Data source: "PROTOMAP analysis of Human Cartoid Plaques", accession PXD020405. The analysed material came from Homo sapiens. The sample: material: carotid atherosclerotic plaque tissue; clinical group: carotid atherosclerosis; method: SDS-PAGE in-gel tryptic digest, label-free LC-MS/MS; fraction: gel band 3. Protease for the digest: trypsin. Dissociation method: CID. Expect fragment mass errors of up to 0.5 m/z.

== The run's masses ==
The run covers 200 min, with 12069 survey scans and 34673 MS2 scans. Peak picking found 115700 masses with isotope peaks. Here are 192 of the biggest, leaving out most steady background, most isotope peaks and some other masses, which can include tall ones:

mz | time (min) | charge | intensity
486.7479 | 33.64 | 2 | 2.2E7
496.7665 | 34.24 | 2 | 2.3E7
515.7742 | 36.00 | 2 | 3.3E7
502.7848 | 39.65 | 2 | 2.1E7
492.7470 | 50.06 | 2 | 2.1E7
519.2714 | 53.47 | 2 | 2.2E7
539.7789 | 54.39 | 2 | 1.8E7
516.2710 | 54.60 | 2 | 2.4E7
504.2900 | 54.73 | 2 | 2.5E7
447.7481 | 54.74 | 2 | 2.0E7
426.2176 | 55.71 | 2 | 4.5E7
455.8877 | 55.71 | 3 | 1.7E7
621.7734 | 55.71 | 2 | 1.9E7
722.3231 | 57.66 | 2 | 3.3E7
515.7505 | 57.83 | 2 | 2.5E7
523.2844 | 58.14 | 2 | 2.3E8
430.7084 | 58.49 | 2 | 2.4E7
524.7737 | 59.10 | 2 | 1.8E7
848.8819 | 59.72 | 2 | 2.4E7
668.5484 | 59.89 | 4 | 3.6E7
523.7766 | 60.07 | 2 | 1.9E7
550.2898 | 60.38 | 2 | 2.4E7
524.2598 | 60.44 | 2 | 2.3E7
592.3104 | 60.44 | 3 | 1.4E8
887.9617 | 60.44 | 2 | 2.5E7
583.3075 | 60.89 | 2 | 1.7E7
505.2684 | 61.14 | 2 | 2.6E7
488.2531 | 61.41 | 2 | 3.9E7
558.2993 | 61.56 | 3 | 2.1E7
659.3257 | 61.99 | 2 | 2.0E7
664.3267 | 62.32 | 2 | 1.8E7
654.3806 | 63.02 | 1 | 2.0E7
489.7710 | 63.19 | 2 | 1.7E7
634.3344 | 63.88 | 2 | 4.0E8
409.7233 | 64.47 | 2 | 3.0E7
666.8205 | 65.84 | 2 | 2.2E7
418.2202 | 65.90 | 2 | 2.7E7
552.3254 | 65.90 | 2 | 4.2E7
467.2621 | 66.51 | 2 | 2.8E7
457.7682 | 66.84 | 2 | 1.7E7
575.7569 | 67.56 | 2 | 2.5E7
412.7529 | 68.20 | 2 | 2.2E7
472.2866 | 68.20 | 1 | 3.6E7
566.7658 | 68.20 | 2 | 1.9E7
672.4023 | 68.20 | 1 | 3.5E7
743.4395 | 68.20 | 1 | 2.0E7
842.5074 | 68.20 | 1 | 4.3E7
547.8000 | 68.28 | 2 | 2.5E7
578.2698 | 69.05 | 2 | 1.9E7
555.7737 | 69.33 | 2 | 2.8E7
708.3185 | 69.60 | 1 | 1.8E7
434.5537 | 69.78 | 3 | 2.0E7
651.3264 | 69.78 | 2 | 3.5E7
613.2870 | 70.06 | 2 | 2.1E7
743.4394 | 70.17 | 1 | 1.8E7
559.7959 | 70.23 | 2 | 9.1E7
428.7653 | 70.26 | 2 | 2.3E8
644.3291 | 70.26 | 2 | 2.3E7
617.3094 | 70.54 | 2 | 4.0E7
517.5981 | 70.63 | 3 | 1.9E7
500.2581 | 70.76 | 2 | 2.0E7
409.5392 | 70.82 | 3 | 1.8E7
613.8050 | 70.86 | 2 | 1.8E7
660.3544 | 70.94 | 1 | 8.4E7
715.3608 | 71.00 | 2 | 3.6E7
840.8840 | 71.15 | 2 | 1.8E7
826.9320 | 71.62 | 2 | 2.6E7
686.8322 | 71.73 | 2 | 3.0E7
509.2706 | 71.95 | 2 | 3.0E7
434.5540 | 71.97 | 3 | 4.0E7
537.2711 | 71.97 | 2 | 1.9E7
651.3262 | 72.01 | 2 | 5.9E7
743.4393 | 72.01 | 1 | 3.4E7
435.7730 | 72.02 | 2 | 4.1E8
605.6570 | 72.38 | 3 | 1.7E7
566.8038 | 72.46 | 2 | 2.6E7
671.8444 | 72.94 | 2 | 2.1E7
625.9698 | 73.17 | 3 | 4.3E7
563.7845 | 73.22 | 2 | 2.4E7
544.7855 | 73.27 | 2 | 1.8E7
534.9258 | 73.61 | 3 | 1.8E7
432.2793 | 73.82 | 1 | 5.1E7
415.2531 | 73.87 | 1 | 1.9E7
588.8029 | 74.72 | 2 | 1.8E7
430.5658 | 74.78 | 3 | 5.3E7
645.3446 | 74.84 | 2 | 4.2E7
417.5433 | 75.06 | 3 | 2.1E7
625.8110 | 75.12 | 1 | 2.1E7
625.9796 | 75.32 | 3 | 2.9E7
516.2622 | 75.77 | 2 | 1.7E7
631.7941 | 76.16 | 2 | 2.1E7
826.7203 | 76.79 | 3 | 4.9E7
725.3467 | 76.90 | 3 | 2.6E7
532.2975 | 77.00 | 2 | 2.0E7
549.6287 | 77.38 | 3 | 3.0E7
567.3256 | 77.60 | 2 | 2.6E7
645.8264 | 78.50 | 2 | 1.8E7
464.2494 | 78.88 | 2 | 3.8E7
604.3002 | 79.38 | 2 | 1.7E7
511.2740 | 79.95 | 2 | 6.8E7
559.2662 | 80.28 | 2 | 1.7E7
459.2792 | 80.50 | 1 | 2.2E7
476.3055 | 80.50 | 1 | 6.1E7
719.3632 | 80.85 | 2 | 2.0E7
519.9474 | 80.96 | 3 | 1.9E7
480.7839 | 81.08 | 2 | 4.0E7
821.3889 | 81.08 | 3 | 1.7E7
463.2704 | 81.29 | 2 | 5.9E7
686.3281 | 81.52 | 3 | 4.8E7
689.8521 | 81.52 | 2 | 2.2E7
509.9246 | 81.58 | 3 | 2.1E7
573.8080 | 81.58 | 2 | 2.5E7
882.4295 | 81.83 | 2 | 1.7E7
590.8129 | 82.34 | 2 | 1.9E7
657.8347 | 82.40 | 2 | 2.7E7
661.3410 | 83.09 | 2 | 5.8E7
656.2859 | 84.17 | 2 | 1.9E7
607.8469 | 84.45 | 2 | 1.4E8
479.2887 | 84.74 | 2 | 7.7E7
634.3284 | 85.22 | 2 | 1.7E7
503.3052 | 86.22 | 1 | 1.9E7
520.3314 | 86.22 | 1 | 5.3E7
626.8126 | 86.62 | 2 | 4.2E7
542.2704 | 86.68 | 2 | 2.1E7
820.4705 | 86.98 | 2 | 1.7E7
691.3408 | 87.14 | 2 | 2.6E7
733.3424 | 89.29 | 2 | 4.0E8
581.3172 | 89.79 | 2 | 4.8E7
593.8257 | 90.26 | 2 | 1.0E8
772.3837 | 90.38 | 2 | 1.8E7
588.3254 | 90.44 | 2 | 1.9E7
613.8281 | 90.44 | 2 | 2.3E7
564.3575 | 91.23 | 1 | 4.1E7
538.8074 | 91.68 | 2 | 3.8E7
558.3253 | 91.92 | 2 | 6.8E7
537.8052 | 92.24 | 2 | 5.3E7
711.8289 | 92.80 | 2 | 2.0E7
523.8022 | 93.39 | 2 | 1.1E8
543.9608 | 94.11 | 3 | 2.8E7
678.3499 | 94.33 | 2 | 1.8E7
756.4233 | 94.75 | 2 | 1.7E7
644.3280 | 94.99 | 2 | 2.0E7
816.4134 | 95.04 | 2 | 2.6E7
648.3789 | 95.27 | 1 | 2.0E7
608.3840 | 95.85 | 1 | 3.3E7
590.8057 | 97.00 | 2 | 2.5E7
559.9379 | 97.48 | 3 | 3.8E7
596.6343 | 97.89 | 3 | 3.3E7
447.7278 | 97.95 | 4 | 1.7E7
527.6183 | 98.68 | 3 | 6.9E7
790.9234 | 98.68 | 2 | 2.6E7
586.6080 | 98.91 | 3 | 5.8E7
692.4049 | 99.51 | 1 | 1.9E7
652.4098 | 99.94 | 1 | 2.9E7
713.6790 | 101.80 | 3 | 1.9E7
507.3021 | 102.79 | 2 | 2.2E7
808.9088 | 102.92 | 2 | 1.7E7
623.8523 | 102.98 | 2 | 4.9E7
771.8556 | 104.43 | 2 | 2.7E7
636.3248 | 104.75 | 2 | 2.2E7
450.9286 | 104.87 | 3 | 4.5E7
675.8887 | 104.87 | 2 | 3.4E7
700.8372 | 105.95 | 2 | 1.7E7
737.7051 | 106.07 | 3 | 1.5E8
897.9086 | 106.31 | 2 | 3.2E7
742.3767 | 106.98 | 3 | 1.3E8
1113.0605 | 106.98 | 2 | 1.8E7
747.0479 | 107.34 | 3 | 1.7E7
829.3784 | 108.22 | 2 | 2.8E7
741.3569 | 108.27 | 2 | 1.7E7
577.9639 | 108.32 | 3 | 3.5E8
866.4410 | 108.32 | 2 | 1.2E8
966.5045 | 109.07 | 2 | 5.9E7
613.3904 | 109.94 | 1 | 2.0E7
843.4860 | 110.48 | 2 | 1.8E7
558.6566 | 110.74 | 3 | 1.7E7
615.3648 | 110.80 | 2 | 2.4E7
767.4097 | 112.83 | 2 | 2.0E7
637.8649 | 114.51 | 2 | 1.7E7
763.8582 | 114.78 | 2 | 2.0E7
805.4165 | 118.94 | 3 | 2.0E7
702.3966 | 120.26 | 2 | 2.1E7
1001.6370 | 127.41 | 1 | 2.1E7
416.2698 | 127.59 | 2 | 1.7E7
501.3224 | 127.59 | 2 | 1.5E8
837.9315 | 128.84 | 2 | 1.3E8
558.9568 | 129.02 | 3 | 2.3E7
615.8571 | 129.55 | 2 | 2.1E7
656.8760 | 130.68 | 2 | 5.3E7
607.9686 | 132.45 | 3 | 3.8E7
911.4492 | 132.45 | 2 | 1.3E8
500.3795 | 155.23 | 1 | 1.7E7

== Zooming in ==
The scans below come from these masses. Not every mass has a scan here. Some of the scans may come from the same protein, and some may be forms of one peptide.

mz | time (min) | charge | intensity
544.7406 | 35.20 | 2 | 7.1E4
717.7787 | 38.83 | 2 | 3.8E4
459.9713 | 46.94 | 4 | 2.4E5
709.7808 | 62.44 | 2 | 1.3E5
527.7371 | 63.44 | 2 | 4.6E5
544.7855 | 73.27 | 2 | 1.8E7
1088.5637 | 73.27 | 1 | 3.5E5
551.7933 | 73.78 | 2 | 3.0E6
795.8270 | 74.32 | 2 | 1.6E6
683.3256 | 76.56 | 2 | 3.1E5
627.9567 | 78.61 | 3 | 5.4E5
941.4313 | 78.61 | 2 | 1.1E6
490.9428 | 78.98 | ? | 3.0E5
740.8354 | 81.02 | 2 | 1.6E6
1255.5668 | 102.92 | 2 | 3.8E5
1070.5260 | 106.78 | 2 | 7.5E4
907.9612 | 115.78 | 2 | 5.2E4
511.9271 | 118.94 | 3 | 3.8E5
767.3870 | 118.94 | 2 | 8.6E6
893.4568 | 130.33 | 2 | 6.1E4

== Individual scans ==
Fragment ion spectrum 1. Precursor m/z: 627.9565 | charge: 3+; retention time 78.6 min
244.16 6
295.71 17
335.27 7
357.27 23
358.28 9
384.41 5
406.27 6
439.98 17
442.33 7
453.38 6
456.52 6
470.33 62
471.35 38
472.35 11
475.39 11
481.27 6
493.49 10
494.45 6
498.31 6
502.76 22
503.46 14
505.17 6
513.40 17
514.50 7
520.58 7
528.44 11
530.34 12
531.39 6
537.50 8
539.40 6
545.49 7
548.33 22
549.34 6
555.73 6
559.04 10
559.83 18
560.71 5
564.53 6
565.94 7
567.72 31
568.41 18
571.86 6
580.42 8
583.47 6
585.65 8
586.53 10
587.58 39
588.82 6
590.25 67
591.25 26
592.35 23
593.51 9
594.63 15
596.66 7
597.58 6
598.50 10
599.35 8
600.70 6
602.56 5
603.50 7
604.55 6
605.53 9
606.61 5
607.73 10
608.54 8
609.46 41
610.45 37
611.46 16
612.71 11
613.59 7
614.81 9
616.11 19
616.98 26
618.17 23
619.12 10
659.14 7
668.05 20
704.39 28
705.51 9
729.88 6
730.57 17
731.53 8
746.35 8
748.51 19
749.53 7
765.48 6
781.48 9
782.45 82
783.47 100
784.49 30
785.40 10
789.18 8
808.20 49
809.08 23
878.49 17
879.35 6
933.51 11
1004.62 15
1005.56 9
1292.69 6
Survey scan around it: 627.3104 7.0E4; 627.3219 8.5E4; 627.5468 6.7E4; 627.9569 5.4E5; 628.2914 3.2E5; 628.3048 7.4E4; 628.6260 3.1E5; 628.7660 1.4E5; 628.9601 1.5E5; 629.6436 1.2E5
Ions assigned:
  335.27 y2+ +C(+57.02)R
  406.27 y3+ +A
  590.25 y5+ +PS
  295.71 y5++
  704.39 y6+ +N
  878.49 y7+ +C(+71.04)
  439.98 y7++
  475.39 y8++ +A
  539.40 y9++ +Q
  567.72 y10++ +G
  668.05 y12++ +TV
  548.33 b5+
  748.51 b7+ +TV
  933.51 b9+ +GQ
  1004.62 b10+ +A
  502.76 b10++
  1292.69 b12+ +C(+71.04)N
  530.34 b5-H2O+ or y9-H2O++
  549.34 b5+ M+1
  591.25 y5+ M+1
  705.51 y6+ M+1
  749.53 b7+ M+1
  879.35 y7+ M+1
  1005.56 b10+ M+1
First choice: SPYTVTVGQAC(+71.04)NPSAC(+57.02)R
Estimated probability: 90%
Source protein: Filamin-A (FLNA, P21333)

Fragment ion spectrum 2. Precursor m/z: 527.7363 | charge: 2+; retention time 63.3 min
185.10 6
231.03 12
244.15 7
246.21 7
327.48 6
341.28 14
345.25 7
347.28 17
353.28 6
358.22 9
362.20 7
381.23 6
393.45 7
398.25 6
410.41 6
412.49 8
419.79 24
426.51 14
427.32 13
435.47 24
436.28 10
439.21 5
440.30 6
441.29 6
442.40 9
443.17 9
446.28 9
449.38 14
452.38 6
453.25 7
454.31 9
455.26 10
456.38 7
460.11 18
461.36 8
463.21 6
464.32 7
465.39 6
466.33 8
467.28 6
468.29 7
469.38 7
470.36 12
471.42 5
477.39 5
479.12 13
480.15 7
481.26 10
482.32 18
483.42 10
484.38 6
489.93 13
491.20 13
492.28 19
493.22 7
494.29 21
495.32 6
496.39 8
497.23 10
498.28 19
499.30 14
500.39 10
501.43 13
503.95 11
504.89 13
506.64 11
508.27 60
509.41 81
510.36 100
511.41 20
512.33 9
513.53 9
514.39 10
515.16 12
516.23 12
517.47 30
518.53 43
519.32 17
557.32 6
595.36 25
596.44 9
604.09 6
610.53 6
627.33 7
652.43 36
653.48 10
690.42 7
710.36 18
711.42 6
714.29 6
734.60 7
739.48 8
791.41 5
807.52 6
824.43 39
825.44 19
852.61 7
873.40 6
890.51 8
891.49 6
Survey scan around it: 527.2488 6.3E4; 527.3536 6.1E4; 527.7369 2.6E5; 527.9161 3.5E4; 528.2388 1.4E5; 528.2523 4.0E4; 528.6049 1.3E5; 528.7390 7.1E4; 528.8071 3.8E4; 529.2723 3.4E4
Ions assigned:
  246.21 y2+ +VK
  347.28 y3+ +T
  494.29 y4+ +F
  595.36 y5+ +T
  710.36 y6+ +D
  824.43 y7+ +N
  470.36 y8++ +D
  231.03 b2+ +N(+0.98)D
  345.25 b3+ +N
  460.11 b4+ +D
  518.53 p-H2O++
  495.32 y4+ M+1
  596.44 y5+ M+1
  711.42 y6+ M+1
  825.44 y7+ M+1
First choice: N(+0.98)DNDTFTVK
Estimated probability: 90%
Other candidates: NDN(+0.98)DTFTVK, 5%
These differ only in where the modification sits.
Source protein: Filamin-A (FLNA, P21333) (or a close relative)

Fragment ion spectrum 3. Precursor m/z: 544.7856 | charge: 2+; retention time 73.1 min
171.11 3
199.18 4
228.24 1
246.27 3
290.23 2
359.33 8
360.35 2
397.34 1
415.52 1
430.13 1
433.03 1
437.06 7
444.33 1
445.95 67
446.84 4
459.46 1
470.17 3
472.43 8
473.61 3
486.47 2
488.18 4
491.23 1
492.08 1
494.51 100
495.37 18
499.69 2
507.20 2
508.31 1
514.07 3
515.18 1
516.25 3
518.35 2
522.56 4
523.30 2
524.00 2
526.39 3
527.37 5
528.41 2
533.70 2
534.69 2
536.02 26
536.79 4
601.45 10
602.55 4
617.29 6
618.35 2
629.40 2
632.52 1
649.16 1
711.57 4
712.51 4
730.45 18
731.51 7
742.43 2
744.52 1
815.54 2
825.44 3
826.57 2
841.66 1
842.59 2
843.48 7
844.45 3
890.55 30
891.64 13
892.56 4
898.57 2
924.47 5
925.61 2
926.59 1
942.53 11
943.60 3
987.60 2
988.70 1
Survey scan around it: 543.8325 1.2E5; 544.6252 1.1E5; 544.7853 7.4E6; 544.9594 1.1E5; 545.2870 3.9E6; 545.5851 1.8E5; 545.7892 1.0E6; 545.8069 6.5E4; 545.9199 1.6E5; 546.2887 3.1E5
Ions assigned:
  246.27 y2+ +VK
  359.33 y3+ +L
  472.43 y4+ +I
  601.45 y5+ +E
  730.45 y6+ +E
  890.55 y7+ +C(+57.02)
  445.95 y7++
  987.60 y8+ +P
  494.51 y8++
  199.18 b2+ +TP
  488.18 b4+ +C(+57.02)E
  617.29 b5+ +E
  843.48 b7+ +IL
  942.53 b8+ +V
  712.51 y6-H2O+
  470.17 b4-H2O+
  825.44 b7-H2O+
  924.47 b8-H2O+
  171.11 a2+
  536.02 p-H2O++
  360.35 y3+ M+1
  473.61 y4+ M+1
  602.55 y5+ M+1
  618.35 b5+ M+1
  731.51 y6+ M+1
  826.57 b7-H2O+ M+1
  844.45 b7+ M+1
  891.64 y7+ M+1
  925.61 b8-H2O+ M+1
  943.60 b8+ M+1
  988.70 y8+ M+1
First choice: TPC(+57.02)EEILVK
Estimated probability: 99%
Source protein: Filamin-A (FLNA, P21333)

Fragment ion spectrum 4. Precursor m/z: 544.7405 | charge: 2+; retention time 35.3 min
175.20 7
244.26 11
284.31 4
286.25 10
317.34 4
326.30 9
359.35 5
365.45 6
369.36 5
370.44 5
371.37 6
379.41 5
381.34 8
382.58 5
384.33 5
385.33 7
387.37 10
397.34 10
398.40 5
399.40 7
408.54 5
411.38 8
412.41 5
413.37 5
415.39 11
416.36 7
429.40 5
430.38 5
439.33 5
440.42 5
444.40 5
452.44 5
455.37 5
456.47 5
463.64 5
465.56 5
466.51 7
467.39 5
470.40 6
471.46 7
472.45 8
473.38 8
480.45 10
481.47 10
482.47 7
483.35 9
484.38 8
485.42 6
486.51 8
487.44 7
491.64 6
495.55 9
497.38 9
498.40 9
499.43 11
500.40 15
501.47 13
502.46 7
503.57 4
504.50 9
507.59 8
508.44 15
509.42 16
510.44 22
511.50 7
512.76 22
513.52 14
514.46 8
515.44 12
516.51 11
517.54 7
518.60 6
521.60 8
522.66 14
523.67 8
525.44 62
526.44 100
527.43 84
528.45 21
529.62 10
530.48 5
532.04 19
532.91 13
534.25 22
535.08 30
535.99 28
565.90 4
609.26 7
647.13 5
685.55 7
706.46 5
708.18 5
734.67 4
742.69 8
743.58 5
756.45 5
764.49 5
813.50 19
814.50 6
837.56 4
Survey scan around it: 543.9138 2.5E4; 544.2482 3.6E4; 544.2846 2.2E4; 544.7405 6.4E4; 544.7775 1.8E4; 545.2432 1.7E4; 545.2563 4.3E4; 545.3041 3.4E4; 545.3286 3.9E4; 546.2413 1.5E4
Ions assigned:
  609.26 y5+
  756.45 y6+ +F
  813.50 y7+ +G
  708.18 b6+
  814.50 y7+ M+1
First choice: M(+15.99)QGFVESM(+15.99)K
Estimated probability: 90%
Source protein: Thrombospondin-3 (THBS3, P49746)

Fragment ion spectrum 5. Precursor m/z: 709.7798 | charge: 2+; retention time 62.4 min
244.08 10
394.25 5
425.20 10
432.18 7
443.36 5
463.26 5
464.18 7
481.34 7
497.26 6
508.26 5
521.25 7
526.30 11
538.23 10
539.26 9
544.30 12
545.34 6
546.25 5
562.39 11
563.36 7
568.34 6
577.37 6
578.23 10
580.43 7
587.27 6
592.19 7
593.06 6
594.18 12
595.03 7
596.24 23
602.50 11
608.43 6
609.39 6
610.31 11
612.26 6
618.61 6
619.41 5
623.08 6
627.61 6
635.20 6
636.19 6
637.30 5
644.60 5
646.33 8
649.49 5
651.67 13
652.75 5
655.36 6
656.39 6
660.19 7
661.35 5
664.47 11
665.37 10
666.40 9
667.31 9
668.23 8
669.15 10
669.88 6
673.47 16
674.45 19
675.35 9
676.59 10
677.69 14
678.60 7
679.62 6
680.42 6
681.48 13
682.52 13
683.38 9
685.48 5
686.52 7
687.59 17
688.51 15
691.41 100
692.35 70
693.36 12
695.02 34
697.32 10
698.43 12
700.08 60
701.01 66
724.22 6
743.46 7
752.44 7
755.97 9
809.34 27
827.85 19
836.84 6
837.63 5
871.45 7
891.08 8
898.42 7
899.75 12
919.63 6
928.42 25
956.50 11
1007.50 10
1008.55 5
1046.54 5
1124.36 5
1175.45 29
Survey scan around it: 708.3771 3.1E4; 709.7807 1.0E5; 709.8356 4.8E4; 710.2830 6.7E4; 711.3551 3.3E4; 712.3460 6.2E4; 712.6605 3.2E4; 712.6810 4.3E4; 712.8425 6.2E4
Ions assigned:
  244.08 y2+ +PQ
  695.02 y7+
  752.44 y8+ +G
  809.34 y9+ +G
  394.25 b3+ +DMM(+15.99)
  610.31 b5+ +SE
  724.22 b7+ +GG
  1046.54 b11+
  1175.45 b12+ +E
  1007.50 y11-H2O+
  592.19 b5-H2O+
  701.01 p-H2O++
  1008.55 y11-H2O+ M+1
First choice: DMM(+15.99)SEGGPPGAEPQ
Estimated probability: 60%
Other candidates: DM(+15.99)MSEGGPPGAEPQ, 35%
These differ only in where the modification sits.
Source protein: Integrin alpha-M (ITGAM, P11215)

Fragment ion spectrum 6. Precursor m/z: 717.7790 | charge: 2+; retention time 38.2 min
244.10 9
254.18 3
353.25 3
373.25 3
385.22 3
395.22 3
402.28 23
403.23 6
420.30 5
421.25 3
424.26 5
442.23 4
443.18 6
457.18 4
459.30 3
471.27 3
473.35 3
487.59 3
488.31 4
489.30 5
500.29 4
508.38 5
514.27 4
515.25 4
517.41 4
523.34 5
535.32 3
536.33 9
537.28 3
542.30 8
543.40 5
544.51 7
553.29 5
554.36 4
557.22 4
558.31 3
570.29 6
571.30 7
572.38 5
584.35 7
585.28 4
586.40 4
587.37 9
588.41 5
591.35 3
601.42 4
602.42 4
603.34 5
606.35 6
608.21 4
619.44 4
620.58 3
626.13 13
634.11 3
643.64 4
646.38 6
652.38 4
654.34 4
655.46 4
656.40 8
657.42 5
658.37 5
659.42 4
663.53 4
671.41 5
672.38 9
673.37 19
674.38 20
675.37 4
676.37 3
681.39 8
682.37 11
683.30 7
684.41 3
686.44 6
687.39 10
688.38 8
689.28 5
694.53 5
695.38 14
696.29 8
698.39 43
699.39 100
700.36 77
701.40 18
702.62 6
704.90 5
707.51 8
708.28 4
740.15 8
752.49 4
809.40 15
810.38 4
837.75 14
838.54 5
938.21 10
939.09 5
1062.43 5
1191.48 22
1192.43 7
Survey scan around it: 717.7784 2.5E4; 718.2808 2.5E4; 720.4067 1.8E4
Ions assigned:
  244.10 y2+ +PQ
  373.25 y3+ +E
  695.38 y7+
  809.40 y9+ +GG
  626.13 b5+
  740.15 b7+ +GG
  1062.43 b11+
  1191.48 b12+ +E
  608.21 b5-H2O+
  696.29 y7+ M+1
  810.38 y9+ M+1
  1192.43 b12+ M+1
First choice: DM(+15.99)M(+15.99)SEGGPPGAEPQ
Estimated probability: 90%
Source protein: Integrin alpha-M (ITGAM, P11215)

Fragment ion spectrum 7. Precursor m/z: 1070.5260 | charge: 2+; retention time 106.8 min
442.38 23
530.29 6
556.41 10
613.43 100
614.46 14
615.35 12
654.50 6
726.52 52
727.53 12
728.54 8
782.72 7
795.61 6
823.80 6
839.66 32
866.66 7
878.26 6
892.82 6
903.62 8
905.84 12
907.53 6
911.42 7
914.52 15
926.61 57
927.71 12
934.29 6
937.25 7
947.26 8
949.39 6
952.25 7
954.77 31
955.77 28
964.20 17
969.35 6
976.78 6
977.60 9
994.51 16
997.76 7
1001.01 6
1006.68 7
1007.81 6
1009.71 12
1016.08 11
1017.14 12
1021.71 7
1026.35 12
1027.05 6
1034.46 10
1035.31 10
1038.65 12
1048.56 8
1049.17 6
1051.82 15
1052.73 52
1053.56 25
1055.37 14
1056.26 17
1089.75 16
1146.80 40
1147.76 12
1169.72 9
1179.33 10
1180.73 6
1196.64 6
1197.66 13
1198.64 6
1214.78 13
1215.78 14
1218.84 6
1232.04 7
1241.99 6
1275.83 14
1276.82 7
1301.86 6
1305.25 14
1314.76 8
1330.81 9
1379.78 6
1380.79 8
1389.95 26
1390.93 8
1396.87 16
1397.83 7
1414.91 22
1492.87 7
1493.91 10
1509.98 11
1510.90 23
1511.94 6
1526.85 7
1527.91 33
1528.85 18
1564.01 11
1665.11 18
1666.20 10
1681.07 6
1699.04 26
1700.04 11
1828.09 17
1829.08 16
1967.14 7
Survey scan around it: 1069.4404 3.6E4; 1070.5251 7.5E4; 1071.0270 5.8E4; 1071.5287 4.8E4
Ions assigned:
  442.38 y4+
  556.41 y5+ +N
  613.43 y6+ +G
  726.52 y7+ +I
  839.66 y8+ +L
  926.61 y9+ +S
  1089.75 y10+ +Y
  1146.80 y11+ +G
  1275.83 y12+ +E
  1389.95 y13+ +N
  1564.01 y14+ +C(+71.04)
  782.72 y14++
  1665.11 y15+ +T
  1828.09 y16+ +Y
  914.52 y16++
  964.20 y17++ +V
  994.51 b8+
  1051.82 b9+ +G
  1214.78 b10+ +Y
  1301.86 b11+ +S
  1414.91 b12+ +L
  1527.91 b13+ +I
  1699.04 b15+ +GN
  977.60 b8-NH3+
  1034.46 b9-NH3+
  1196.64 b10-H2O+
  1197.66 b10-NH3+
  1396.87 b12-H2O+
  1509.98 b13-H2O+
  1510.90 b13-NH3+
  1681.07 b15-H2O+
  614.46 y6+ M+1
  727.53 y7+ M+1
  927.71 y9+ M+1
  1147.76 y11+ M+1
  1198.64 b10-NH3+ M+1
  1276.82 y12+ M+1
  1390.93 y13+ M+1
  1511.94 b13-NH3+ M+1
  1528.85 b13+ M+1
  1666.20 y15+ M+1
  1700.04 b15+ M+1
  1829.08 y16+ M+1
First choice: NVVYTC(+71.04)NEGYSLIGNPVAR
Estimated probability: 85%
Source protein: Complement component C7 (C7, P10643)

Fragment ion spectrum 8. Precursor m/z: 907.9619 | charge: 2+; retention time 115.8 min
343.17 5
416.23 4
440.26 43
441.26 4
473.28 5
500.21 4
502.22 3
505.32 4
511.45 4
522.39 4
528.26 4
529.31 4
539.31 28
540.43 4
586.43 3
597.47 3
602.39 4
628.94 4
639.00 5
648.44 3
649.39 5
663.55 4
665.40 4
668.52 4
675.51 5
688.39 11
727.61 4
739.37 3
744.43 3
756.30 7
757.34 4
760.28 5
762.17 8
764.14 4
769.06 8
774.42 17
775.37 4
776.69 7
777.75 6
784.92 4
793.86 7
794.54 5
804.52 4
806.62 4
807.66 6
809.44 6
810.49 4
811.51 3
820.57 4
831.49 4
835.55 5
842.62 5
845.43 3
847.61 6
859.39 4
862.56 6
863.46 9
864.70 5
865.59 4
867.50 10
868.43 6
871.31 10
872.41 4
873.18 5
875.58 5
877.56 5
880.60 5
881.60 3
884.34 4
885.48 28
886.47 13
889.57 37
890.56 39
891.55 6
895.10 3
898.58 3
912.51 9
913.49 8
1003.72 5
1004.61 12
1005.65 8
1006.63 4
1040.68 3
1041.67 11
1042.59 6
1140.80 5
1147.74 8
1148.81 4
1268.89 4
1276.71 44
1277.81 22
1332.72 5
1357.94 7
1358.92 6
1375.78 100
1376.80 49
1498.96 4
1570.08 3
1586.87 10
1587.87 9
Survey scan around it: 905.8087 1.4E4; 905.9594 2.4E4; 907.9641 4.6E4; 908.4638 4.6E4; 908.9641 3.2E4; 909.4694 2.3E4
Ions assigned:
  343.17 y3+ +NPL
  440.26 y4+ +P
  539.31 y5+ +V
  668.52 y6+ +E
  912.51 y8+ +PF
  1041.67 y9+ +E
  1140.80 y10+ +V
  1268.89 y11+ +K
  1498.96 y13+ +ET
  675.51 b6+
  774.42 b7+ +V
  1147.74 b10+ +EPF
  1276.71 b11+ +E
  1375.78 b12+ +V
  688.39 b12++
  1586.87 b14+ +PN
  522.39 y5-NH3+
  529.31 b5-H2O+
  885.48 b8-H2O+
  441.26 y4+ M+1
  540.43 y5+ M+1
  775.37 b7+ M+1
  1042.59 y9+ M+1
  1148.81 b10+ M+1
  1277.81 b11+ M+1
  1376.80 b12+ M+1
  1587.87 b14+ M+1
First choice: SQTETKVEPFEVPNPL
Estimated probability: 99%
Source protein: Integrin alpha-M (ITGAM, P11215)

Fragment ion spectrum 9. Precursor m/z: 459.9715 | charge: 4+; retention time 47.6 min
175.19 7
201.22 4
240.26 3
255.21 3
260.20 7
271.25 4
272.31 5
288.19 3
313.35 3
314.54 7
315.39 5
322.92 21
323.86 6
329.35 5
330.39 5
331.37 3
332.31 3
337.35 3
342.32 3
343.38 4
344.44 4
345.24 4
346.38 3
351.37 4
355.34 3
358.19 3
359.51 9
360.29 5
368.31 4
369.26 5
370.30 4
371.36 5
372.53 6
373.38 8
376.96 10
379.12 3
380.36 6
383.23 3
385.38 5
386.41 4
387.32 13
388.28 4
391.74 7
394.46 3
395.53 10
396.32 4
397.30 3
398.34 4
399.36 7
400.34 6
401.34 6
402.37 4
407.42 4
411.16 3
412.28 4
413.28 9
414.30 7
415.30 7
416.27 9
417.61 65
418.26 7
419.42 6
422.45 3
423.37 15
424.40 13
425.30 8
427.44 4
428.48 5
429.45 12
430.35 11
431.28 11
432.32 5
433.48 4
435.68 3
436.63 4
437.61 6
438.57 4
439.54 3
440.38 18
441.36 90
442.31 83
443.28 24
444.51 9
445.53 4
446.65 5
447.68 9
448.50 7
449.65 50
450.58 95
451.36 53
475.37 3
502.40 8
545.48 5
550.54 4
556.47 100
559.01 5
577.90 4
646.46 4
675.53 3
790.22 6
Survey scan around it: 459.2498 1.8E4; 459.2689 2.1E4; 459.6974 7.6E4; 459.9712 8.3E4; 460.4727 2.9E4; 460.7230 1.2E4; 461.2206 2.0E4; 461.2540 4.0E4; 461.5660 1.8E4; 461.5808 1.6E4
Ions assigned: no assignments
First choice: none found

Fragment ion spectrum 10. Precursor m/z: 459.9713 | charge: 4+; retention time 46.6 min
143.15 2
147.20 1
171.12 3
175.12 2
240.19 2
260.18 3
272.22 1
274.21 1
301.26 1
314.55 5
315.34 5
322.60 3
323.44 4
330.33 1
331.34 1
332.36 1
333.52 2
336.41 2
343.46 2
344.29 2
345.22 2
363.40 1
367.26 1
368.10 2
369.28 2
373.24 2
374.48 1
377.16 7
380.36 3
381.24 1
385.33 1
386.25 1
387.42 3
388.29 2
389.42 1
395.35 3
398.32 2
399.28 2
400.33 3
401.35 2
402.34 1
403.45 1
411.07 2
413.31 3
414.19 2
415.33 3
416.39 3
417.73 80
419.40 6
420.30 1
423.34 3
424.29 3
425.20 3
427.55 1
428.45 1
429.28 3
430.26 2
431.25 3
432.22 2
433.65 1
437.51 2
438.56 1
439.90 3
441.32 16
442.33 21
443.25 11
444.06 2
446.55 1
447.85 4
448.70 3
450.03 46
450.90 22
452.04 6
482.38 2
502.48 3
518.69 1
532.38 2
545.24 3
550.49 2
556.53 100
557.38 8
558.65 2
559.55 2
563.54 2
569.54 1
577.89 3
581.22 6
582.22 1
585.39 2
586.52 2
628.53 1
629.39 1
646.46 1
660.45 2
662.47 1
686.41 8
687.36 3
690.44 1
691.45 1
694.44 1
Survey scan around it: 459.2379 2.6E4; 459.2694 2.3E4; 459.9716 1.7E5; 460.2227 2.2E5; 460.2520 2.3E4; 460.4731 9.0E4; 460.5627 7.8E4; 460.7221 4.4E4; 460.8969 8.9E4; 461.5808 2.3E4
Ions assigned: no assignments
First choice: unknown

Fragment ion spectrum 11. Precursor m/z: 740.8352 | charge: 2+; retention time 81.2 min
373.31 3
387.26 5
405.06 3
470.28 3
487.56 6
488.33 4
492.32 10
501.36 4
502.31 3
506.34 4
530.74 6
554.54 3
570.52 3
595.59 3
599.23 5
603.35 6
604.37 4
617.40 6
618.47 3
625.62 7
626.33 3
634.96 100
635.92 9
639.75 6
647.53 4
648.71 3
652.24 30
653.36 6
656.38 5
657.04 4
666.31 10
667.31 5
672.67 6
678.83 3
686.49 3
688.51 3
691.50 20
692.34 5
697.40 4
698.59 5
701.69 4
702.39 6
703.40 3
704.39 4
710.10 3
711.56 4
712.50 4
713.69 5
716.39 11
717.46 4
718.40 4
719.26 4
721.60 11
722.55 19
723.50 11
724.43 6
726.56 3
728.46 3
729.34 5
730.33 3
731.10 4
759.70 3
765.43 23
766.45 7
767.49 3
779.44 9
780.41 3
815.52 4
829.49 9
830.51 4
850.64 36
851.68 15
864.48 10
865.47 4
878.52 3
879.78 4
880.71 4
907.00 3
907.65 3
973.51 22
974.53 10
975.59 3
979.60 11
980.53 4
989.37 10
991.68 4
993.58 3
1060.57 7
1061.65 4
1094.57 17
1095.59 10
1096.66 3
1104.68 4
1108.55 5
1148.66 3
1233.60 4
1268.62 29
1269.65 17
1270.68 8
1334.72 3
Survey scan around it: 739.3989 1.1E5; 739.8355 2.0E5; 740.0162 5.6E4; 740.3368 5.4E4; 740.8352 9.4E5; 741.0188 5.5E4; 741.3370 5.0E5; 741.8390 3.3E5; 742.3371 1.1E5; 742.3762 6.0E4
Ions assigned:
  492.32 y4+
  652.24 y5+ +C(+57.02)
  765.43 y6+ +I
  864.48 y7+ +V
  979.60 y8+ +D
  1094.57 y9+ +D
  1268.62 y10+ +C(+71.04)
  634.96 y10++
  691.50 y11++ +L
  387.26 b3+ +VLC(+71.04)
  502.31 b4+ +D
  617.40 b5+ +D
  716.39 b6+ +V
  829.49 b7+ +I
  989.37 b8+ +C(+57.02)
  1104.68 b9+ +D
  1233.60 b10+ +E
  1334.72 b11+ +T
  599.23 b5-H2O+
  618.47 b5+ M+1
  653.36 y5+ M+1
  717.46 b6+ M+1
  766.45 y6+ M+1
  830.51 b7+ M+1
  865.47 y7+ M+1
  980.53 y8+ M+1
  1095.59 y9+ M+1
  1269.65 y10+ M+1
First choice: VLC(+71.04)DDVIC(+57.02)DETK
Estimated probability: 90%
Source protein: Collagen alpha-1(I) chain (COL1A1, P02452)

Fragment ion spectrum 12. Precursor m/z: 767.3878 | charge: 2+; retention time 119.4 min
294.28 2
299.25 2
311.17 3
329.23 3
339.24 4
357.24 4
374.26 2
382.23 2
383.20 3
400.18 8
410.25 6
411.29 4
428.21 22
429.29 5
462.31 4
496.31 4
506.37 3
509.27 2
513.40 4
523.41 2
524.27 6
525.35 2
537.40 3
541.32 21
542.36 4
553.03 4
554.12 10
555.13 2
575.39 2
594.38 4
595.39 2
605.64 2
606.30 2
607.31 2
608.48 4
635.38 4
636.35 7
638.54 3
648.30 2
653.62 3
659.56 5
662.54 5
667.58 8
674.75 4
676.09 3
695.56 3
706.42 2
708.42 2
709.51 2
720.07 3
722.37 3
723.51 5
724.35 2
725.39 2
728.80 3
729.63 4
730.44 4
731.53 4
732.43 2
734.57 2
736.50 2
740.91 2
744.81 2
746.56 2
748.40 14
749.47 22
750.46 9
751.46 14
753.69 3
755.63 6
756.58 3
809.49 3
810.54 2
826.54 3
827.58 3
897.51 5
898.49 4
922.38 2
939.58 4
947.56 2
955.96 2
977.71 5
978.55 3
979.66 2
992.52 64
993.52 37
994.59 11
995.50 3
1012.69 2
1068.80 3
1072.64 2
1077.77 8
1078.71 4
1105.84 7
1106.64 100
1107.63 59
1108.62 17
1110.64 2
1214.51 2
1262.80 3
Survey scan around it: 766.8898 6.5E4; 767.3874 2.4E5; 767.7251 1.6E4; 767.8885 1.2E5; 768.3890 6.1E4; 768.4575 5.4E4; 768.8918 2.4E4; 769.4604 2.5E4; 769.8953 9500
Ions assigned:
  462.31 y3+ +WTR
  575.39 y4+ +I
  662.54 y5+ +S
  809.49 y6+ +F
  1106.64 y9+ +PAE
  554.12 y9++
  1262.80 y11+ +GV
  667.58 y12++ +A
  329.23 b4+
  428.21 b5+ +V
  725.39 b8+ +PAE
  1072.64 b11+ +FSI
  992.52 y8-NH3+
  311.17 b4-H2O+
  410.25 b5-H2O+
  400.18 a5+
  429.29 b5+ M+1
  993.52 y8-NH3+ M+1
  1107.63 y9+ M+1
First choice: AEAGVPAEFSIWTR
Estimated probability: 85%
Source protein: Filamin-A (FLNA, P21333)

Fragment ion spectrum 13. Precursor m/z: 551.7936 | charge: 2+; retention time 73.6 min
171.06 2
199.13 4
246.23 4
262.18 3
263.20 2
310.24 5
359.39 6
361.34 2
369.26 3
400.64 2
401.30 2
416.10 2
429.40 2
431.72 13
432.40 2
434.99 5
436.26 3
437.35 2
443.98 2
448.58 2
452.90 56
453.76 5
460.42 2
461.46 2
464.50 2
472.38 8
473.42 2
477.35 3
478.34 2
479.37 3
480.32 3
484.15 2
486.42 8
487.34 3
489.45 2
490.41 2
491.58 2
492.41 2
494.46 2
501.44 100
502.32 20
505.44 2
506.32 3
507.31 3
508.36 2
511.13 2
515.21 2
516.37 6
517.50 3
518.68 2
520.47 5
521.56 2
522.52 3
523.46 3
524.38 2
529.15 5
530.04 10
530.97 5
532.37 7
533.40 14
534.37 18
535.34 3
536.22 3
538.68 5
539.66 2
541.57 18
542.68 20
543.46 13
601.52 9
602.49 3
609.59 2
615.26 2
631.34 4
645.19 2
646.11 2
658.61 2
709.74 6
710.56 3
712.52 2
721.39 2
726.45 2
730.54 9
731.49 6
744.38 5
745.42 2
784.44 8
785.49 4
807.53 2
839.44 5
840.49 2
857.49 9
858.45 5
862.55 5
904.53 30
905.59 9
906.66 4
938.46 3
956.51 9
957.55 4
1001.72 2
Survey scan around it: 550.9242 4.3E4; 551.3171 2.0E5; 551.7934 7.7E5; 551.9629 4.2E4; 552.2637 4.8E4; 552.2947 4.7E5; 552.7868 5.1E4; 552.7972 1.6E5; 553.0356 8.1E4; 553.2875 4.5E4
Compared with scan 3, the neutral mass is about 14.02 Da heavier. The peaks in common include scan 3's b2+, y2+, y3+, y4+ and y5+. Shifted by that mass: scan 3's b4+ to 502.32, b5+ to 631.34, b7+ to 857.49, b8+ to 956.51, y7+ to 904.53.
Ions assigned:
  246.23 y2+ +VK
  359.39 y3+ +L
  472.38 y4+ +I
  601.52 y5+ +E
  904.53 y7+ +C(+57.02)E(+14.02)
  452.90 y7++
  1001.72 y8+ +P
  501.44 y8++
  199.13 b2+ +TP
  502.32 b4+ +C(+57.02)E(+14.02)
  631.34 b5+ +E
  744.38 b6+ +I
  857.49 b7+ +L
  956.51 b8+ +V
  839.44 b7-H2O+
  938.46 b8-H2O+
  542.68 p-H2O++
  473.42 y4+ M+1
  602.49 y5+ M+1
  745.42 b6+ M+1
  840.49 b7-H2O+ M+1
  858.45 b7+ M+1
  905.59 y7+ M+1
  957.55 b8+ M+1
First choice: TPC(+57.02)E(+14.02)EILVK
Estimated probability: 85%
Source protein: Filamin-A (FLNA, P21333)

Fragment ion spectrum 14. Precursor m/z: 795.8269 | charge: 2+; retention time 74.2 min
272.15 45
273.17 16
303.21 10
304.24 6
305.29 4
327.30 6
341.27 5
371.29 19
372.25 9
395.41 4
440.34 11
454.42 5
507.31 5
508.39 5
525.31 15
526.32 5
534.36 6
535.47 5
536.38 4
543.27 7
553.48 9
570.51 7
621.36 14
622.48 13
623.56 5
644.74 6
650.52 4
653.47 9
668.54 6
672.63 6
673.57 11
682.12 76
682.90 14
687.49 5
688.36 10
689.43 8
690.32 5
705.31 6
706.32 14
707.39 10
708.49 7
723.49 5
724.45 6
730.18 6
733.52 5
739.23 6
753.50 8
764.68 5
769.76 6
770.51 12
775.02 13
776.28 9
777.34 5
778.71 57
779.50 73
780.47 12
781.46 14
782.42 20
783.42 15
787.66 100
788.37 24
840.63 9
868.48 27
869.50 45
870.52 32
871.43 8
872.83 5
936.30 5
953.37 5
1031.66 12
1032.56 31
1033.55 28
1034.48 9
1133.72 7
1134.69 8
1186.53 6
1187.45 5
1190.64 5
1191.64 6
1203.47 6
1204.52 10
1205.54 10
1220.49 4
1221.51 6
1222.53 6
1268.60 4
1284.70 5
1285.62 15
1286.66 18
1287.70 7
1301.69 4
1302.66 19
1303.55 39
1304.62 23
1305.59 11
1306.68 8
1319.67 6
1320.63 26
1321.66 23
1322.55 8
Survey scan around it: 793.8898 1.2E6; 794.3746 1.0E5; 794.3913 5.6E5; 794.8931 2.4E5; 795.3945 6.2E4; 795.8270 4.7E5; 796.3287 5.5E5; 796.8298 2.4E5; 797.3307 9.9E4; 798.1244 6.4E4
Ions assigned:
  272.15 y2+ +PR
  371.29 y3+ +V
  534.36 y4+ +Y
  621.36 y5+ +S
  781.46 y6+ +C(+57.02)
  868.48 y7+ +S
  1031.66 y8+ +Y
  723.49 b7+
  1220.49 b11+
  1319.67 b12+ +V
  1286.66 y11-H2O+
  543.27 b6-NH3+
  705.31 b7-H2O+
  706.32 b7-NH3+
  953.37 b9-NH3+
  1203.47 b11-NH3+
First choice: DNGN(+0.98)GTYSC(+57.02)SYVPR
Estimated probability: 70%
Other candidates: DN(+0.98)GNGTYSC(+57.02)SYVPR, 20%
These differ only in where the modification sits.
Source protein: Filamin-A (FLNA, P21333)

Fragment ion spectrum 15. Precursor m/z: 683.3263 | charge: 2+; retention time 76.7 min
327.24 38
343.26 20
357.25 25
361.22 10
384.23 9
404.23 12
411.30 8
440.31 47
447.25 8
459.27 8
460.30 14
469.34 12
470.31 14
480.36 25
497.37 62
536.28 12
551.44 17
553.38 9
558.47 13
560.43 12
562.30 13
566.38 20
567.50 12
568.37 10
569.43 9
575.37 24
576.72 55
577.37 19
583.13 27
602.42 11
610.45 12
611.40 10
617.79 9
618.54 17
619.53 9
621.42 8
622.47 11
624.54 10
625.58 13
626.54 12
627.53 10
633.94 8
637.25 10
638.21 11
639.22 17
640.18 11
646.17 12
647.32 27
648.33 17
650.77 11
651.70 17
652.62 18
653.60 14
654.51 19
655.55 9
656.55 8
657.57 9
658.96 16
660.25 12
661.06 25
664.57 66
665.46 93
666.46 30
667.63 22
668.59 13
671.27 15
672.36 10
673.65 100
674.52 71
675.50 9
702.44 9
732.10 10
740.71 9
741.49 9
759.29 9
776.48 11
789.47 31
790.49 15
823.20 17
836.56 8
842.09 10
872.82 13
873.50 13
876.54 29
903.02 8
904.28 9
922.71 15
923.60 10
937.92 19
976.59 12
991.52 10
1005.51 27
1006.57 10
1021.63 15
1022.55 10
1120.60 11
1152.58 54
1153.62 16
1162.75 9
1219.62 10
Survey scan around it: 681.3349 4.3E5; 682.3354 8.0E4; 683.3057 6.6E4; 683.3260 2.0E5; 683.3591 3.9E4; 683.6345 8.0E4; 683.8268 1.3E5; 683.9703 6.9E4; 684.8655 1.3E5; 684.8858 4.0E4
Ions assigned:
  702.44 y6+
  876.54 y7+ +C(+71.04)
  1005.51 y8+ +E
  1152.58 y9+ +F
  576.72 y9++
  361.22 b3+ +NVF
  664.57 b5+ +EC(+71.04)
  1120.60 b9+
  1219.62 b10+ +V
  327.24 y3-H2O+
  343.26 b3-H2O+
  647.32 b5-NH3+
  1006.57 y8+ M+1
  1153.62 y9+ M+1
First choice: NVFEC(+71.04)NDQVVK
Estimated probability: 75%
Source protein: Integrin alpha-M (ITGAM, P11215), if the peptide is right

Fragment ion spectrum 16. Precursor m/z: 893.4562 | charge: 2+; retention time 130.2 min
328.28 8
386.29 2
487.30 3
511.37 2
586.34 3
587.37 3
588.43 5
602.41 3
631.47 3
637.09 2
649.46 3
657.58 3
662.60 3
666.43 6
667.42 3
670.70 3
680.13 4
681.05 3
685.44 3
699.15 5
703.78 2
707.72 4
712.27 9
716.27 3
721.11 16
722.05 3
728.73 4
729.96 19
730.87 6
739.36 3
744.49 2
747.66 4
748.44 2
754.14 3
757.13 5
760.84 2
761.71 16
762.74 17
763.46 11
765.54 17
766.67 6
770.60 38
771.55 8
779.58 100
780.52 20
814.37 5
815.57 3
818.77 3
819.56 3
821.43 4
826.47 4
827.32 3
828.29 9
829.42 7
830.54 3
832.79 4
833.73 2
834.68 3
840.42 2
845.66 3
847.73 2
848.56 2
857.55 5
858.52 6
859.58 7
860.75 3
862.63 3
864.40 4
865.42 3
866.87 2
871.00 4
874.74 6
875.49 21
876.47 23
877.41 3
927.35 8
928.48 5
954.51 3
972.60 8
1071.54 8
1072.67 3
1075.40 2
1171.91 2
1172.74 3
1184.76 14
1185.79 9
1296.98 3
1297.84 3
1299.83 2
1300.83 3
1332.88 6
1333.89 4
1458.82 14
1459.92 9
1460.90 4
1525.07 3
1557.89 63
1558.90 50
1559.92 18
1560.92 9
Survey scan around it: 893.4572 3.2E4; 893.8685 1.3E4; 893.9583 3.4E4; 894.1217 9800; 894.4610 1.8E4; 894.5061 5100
Ions assigned:
  328.28 y3+ +VPL
  762.74 y7+
  859.58 y8+ +P
  972.60 y9+ +L
  1299.83 y12+ +PDD
  487.30 b4+
  814.37 b7+ +PDD
  927.35 b8+ +L
  1458.82 b13+
  729.96 b13++
  1557.89 b14+ +V
  779.58 b14++
  828.29 b15++ +P
  744.49 y7-H2O+
  1184.76 y11-H2O+
  721.11 b13-H2O++
  770.60 b14-H2O++
  860.75 y8+ M+1
  928.48 b8+ M+1
  1185.79 y11-H2O+ M+1
  1459.92 b13+ M+1
  1558.90 b14+ M+1
First choice: TC(+57.02)PKPDDLPFSTVVPL
Estimated probability: 99%
Source protein: Beta-2-glycoprotein 1 (APOH, P02749)

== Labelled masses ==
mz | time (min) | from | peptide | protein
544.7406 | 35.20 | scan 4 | M(+15.99)QGFVESM(+15.99)K | THBS3
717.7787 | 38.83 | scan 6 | DM(+15.99)M(+15.99)SEGGPPGAEPQ | ITGAM
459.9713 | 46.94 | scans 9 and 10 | unknown | -
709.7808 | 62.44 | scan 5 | DMM(+15.99)SEGGPPGAEPQ (site uncertain) | ITGAM
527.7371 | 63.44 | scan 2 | N(+0.98)DNDTFTVK (site uncertain) | FLNA (or a close relative)
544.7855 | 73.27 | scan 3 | TPC(+57.02)EEILVK | FLNA
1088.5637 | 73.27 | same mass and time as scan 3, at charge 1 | TPC(+57.02)EEILVK | FLNA
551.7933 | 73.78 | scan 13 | TPC(+57.02)E(+14.02)EILVK | FLNA
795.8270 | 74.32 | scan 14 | DNGN(+0.98)GTYSC(+57.02)SYVPR (site uncertain) | FLNA
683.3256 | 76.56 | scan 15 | NVFEC(+71.04)NDQVVK (uncertain) | ITGAM, if the peptide is right
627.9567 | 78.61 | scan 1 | SPYTVTVGQAC(+71.04)NPSAC(+57.02)R | FLNA
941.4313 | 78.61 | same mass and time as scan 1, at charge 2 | SPYTVTVGQAC(+71.04)NPSAC(+57.02)R | FLNA
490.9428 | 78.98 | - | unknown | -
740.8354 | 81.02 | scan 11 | VLC(+71.04)DDVIC(+57.02)DETK | COL1A1
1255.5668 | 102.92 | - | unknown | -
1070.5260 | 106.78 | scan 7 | NVVYTC(+71.04)NEGYSLIGNPVAR | C7
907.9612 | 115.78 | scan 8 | SQTETKVEPFEVPNPL | ITGAM
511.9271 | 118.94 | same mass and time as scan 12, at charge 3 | AEAGVPAEFSIWTR | FLNA
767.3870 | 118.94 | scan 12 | AEAGVPAEFSIWTR | FLNA
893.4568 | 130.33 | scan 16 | TC(+57.02)PKPDDLPFSTVVPL | APOH

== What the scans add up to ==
- Scans 1, 2, 3, 12, 13 and 14: 5 peptides of Filamin-A (FLNA, P21333). These scans cover residues 468-484, 725-738, 829-837, 2251-2264 and 2599-2607 of its 2647 residues. 1 of the peptides could also come from a close relative.
- Scans 5, 6 and 8: 2 peptides of Integrin alpha-M (ITGAM, P11215). These scans cover residues 1091-1106 and 1139-1152 of its 1152 residues. Scan 15 may belong here too.